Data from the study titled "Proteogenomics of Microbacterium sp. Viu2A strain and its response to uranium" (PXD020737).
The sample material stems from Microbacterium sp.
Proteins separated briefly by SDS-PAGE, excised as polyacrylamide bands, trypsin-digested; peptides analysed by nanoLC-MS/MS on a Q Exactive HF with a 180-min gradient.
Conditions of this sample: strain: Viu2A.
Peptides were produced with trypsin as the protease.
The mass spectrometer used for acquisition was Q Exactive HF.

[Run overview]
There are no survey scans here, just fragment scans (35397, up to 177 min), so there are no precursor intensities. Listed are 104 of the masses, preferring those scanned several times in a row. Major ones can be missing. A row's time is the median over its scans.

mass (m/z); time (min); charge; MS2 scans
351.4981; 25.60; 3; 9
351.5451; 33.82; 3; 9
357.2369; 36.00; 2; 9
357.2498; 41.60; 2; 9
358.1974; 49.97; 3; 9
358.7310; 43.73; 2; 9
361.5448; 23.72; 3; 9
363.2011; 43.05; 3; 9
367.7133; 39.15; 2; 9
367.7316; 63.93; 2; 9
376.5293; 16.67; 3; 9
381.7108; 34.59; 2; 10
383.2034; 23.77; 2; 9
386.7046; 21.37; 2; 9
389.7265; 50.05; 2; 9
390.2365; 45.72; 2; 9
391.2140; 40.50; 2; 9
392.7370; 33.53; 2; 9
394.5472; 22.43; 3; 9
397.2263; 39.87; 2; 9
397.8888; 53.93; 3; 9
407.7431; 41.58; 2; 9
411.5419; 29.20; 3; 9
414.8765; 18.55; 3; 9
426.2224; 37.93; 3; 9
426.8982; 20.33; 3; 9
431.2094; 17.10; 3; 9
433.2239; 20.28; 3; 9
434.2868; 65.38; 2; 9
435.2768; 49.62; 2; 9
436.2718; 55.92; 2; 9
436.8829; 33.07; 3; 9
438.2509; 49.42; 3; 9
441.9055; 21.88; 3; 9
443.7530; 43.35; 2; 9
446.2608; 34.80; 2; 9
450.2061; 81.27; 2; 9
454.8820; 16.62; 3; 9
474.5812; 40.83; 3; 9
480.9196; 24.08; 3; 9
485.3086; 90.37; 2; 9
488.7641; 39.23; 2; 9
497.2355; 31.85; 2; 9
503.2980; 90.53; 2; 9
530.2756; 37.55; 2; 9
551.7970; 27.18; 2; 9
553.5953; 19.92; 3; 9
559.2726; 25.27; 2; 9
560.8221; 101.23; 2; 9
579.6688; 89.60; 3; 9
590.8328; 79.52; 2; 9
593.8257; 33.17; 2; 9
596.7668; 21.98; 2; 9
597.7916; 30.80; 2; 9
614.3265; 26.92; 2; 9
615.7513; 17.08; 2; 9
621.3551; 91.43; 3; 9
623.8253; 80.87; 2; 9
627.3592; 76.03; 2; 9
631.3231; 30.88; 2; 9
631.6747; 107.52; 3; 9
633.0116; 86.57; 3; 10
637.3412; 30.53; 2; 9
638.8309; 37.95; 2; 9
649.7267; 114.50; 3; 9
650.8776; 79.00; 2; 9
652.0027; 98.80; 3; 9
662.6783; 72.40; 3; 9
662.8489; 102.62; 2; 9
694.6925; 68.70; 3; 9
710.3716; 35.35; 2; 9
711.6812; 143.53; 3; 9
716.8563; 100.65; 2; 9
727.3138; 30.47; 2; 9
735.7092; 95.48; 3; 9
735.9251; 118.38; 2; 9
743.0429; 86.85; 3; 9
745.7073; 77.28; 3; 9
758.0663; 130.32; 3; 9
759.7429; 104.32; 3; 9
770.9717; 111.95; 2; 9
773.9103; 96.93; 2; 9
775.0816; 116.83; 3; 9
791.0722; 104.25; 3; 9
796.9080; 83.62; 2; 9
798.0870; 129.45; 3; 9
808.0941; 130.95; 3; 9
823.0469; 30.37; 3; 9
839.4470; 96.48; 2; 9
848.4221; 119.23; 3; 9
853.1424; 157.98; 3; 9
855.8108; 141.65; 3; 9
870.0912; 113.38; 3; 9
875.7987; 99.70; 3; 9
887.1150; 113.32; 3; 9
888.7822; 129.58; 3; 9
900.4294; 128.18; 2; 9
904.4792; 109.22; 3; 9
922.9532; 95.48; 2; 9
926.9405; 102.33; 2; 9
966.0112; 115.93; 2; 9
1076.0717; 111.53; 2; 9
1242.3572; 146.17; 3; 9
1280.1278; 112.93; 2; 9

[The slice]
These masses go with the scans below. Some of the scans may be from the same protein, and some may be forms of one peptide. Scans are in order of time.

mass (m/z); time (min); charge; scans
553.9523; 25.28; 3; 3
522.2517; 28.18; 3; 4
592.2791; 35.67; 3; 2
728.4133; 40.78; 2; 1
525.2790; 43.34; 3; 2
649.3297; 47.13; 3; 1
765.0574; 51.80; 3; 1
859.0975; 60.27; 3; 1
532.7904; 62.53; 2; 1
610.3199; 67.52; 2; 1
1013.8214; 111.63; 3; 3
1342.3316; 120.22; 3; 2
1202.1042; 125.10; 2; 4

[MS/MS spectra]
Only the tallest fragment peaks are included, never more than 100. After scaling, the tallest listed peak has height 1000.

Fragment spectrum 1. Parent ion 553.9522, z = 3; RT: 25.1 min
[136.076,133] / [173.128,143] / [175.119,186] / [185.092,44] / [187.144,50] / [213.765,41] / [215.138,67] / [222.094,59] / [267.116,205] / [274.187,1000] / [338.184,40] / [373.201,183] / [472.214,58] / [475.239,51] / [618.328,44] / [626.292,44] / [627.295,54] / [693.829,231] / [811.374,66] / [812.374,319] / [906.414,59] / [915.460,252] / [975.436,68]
Identified fragments: 175.12: y(1), 274.19: y(2), 373.20: y(6)^2+, 915.46: b(8), 693.83: b(12)^2+, 472.21: int DAER
Candidate peptides:
  ETTQLRADAERDVR (60%)

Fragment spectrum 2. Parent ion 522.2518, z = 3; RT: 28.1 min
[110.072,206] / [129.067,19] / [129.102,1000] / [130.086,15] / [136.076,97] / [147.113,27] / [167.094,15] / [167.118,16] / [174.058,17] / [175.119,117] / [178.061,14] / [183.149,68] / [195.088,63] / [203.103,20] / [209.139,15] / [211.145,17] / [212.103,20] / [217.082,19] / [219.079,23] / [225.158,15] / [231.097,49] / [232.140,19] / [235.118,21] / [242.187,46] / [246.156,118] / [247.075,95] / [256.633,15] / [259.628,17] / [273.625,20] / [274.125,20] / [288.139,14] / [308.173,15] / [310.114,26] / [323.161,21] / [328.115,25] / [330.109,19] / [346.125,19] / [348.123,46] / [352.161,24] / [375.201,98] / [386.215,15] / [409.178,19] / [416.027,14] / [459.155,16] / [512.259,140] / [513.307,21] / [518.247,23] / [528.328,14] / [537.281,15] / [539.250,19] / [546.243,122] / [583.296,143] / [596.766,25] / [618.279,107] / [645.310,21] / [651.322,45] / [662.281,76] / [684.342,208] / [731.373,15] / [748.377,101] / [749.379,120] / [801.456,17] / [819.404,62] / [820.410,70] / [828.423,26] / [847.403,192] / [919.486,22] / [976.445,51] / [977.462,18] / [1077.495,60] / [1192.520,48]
Identified fragments: 175.12: y(1), 246.16: y(2), 375.20: y(3), 512.26: y(4), 256.63: y(4)^2+, 583.30: y(5), 684.34: y(6), 847.40: y(7), 976.45: y(8), 1077.50: y(9), 539.25: y(9)^2+, 1192.52: y(10), 596.77: y(10)^2+, 662.28: y(11)^2+, 242.19: b(2), 225.16: b(2)-17, 518.25: b(9)-18^2+, 328.12: int DTE-18, 346.13: int DTE, 348.12: int MDT, 110.07: H immonium, 136.08: Y immonium
Candidate peptides:
  LKMDTEYTAHEAR (99%)
Probably mixed in: GHDVHVVAPNQAYR, charge 3, m/z 521.60; its peaks: 195.09: b(2), 310.11: b(3), 537.28: y(4), 546.24: b(5), 645.31: b(6), 651.32: y(5), 748.38: y(6)

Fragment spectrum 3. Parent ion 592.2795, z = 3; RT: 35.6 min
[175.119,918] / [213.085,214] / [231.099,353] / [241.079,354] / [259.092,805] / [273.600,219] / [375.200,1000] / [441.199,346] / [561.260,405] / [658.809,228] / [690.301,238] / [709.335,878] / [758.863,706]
Identified fragments: 175.12: y(1), 375.20: y(3), 561.26: y(5), 690.30: y(6), 658.81: y(12)^2+, 709.34: y(13)^2+, 758.86: y(14)^2+, 259.09: b(2), 241.08: b(2)-18, 441.20: b(4)-18, 231.10: a(2)
Candidate peptides:
  EEVTAQRAEAEADAER (90%)

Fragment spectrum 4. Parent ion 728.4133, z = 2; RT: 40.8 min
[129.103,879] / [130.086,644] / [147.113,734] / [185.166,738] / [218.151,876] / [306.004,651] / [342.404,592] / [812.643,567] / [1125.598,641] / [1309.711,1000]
Identified fragments: 147.11: y(1), 218.15: y(2), 1125.60: b(11), 1309.71: b(13), 129.10: y(1)-18, 130.09: y(1)-17, 185.17: a(2)
Candidate peptides:
  VIGVSRDEPATLAK (60%)

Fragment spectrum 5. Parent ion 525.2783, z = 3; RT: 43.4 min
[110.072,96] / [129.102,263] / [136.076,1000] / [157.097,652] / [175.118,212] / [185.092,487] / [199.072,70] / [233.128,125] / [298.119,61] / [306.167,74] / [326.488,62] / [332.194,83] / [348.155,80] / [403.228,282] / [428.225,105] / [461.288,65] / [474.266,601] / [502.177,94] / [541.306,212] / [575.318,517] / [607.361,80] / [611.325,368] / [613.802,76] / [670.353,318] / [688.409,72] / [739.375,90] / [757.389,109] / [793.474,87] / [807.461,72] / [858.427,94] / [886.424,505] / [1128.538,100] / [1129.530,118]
Identified fragments: 332.19: y(3), 403.23: y(4), 474.27: y(5), 575.32: y(6), 688.41: y(7), 428.23: b(4), 541.31: b(5), 670.35: b(6), 757.39: b(7), 886.42: b(8), 129.10: y(1)-18, 739.38: b(7)-18, 858.43: a(8)
Candidate peptides:
  AREALESELTAANAK (99%)

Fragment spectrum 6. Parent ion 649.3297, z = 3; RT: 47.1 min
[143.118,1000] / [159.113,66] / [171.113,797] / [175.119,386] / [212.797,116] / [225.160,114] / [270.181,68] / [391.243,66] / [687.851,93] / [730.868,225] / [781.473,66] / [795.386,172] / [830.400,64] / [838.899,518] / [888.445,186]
Identified fragments: 175.12: y(1), 781.47: y(6), 391.24: y(6)^2+, 730.87: y(13)^2+, 795.39: y(14)^2+, 838.90: y(15)^2+, 888.45: y(16)^2+, 171.11: b(2), 270.18: b(3), 143.12: a(2)
Candidate peptides:
  GLVSESYGEGADRHTVLR (90%)

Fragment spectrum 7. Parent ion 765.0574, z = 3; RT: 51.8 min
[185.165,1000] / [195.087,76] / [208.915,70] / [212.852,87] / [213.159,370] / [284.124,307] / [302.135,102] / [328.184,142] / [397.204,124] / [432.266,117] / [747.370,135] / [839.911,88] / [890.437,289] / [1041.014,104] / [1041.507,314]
Identified fragments: 432.27: y(3), 747.37: y(6), 839.91: y(15)^2+, 890.44: y(16)^2+, 1041.01: y(19)^2+, 213.16: b(2), 328.18: b(3), 397.20: b(4)-18, 185.17: a(2), 195.09: int GH, 284.12: int VDS-18, 302.14: int VDS
Candidate peptides:
  IVDSVTGHTTAVLHDAEDRTR (90%)

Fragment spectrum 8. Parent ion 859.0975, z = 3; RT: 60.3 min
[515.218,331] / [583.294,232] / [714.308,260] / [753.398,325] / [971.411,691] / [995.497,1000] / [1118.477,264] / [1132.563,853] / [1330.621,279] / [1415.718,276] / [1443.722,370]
Identified fragments: 583.29: y(5), 753.40: y(7), 995.50: y(9), 1132.56: y(10), 515.22: b(4), 714.31: b(6), 971.41: b(8), 1118.48: b(9), 1330.62: b(11), 1443.72: b(12), 1415.72: a(12)
Candidate peptides:
  RQDDAQQEFLVLHNQAVAHAER (90%)

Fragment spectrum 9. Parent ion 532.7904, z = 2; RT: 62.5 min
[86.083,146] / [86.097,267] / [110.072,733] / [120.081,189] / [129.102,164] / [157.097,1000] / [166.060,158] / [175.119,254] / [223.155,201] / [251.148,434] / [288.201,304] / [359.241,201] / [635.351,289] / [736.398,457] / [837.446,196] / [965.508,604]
Identified fragments: 359.24: y(3), 635.35: y(5), 736.40: y(6), 837.45: y(7), 965.51: y(9), 157.10: b(2), 129.10: a(2), 86.10: L/I immonium, 120.08: F immonium
Candidate peptides:
  VGATTFELRA (99%)

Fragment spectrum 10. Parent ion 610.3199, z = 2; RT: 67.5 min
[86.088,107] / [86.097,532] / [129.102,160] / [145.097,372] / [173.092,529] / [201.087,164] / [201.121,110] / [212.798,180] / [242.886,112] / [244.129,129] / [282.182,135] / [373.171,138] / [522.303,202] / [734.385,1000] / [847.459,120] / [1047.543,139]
Identified fragments: 522.30: y(4), 734.39: y(6), 847.46: y(7), 1047.54: y(9), 173.09: b(2), 244.13: b(3), 373.17: b(4), 145.10: a(2), 201.09: int AE, 86.10: L/I immonium
Candidate peptides:
  TAAEIPDLYAR (99%)

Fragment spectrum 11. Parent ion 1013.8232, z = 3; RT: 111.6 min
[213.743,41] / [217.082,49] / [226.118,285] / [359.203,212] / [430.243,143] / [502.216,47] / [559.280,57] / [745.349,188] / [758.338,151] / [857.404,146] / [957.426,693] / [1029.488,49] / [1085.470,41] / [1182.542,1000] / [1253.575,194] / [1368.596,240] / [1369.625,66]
Identified fragments: 359.20: y(3), 430.24: y(4), 559.28: y(5), 745.35: y(7), 957.43: y(9), 1085.47: y(10), 1182.54: y(11), 1253.58: y(12), 1368.60: y(13), 502.22: b(5), 758.34: b(7), 857.40: b(8), 1029.49: b(10), 217.08: int SE, 226.12: int PQ
Candidate peptides:
  VSDAEQQVATLTSELVDAPQPDGEEAPSR (90%)

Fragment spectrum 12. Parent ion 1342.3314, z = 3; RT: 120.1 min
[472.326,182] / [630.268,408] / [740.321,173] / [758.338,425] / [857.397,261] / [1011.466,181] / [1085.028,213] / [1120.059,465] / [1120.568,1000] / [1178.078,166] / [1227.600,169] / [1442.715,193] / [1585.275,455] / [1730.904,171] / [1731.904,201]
Relative to scan 11, this peptide measures about 985.52 Da heavier. Shared peaks include scan 11's b(7) and b(8). Moved by the same mass: scan 11's y(7) to 1730.90 (y(15) here).
Identified fragments: 472.33: y(4), 1730.90: y(15), 1120.06: y(20)^2+, 630.27: b(6), 758.34: b(7), 857.40: b(8), 740.32: b(7)-18, 1011.47: b(10)-18, 1120.57: y(20)^2+ isotope, 1731.90: y(15) isotope
Candidate peptides:
  VSDAEQQVATLTSELVDAPQPDGEEAPSRQQFEAILR (60%)

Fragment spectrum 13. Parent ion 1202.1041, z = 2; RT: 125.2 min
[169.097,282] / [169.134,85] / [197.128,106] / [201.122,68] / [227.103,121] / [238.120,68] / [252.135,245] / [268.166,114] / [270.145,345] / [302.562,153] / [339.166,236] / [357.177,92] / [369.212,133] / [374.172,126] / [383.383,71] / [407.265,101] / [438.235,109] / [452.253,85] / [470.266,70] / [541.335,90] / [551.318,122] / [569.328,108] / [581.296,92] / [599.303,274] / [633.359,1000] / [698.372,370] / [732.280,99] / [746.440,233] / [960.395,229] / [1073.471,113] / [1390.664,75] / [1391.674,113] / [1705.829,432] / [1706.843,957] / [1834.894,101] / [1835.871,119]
Identified fragments: 407.27: y(3), 633.36: y(5), 746.44: y(6), 1390.66: y(12), 1705.83: y(15), 197.13: b(2), 268.17: b(3), 369.21: b(4), 569.33: b(6), 698.37: b(7), 438.24: b(5)-18, 551.32: b(6)-18, 169.13: a(2), 541.34: a(6), 169.10: int PA, 201.12: int SI, 227.10: int EP, 252.14: int PAT-18, 270.15: int PAT, 357.18: int PATS, 374.17: int PEF, 599.30: int PATSIE, 1391.67: y(12) isotope
Candidate peptides:
  VPATSIEPAFADDDIDIPEFLK (90%)

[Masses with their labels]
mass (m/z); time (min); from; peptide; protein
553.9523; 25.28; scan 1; ETTQLRADAERDVR (uncertain); Cell division initiation protein (A0A4Y4B7L8), if the peptide is right
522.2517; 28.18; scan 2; LKMDTEYTAHEAR; Cell division initiation protein (A0A4Y4B7L8)
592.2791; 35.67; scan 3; EEVTAQRAEAEADAER; Cell division initiation protein (A0A4Y4B7L8)
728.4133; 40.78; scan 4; VIGVSRDEPATLAK (uncertain); bcp, if the peptide is right
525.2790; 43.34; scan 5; AREALESELTAANAK; Cell division initiation protein (A0A4Y4B7L8)
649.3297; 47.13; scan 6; GLVSESYGEGADRHTVLR; DNA-binding protein (A0ACD4B6Q7)
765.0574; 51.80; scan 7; IVDSVTGHTTAVLHDAEDRTR; Cell division initiation protein (A0A4Y4B7L8)
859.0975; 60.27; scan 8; RQDDAQQEFLVLHNQAVAHAER; Cell division initiation protein (A0A4Y4B7L8)
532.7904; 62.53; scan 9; VGATTFELRA; FHA domain-containing protein (A0AAD3ZX49)
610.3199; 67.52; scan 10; TAAEIPDLYAR; Uncharacterized protein (A0ACD4B5A6)
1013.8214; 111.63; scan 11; VSDAEQQVATLTSELVDAPQPDGEEAPSR; Cell division initiation protein (A0A4Y4B7L8)
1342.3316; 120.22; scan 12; VSDAEQQVATLTSELVDAPQPDGEEAPSRQQFEAILR (uncertain); Cell division initiation protein (A0A4Y4B7L8), if the peptide is right
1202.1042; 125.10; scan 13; VPATSIEPAFADDDIDIPEFLK; ftsZ

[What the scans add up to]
- Scans 2, 3, 5, 7, 8 and 11: 6 peptides of Cell division initiation protein (MLI01_26730, A0A4Y4B7L8, Microbacterium maritypicum). These scans cover residues 101-144, 178-193, 207-219, 288-309 and 368-388 of its 479 residues. Scans 1 and 12 may belong here too.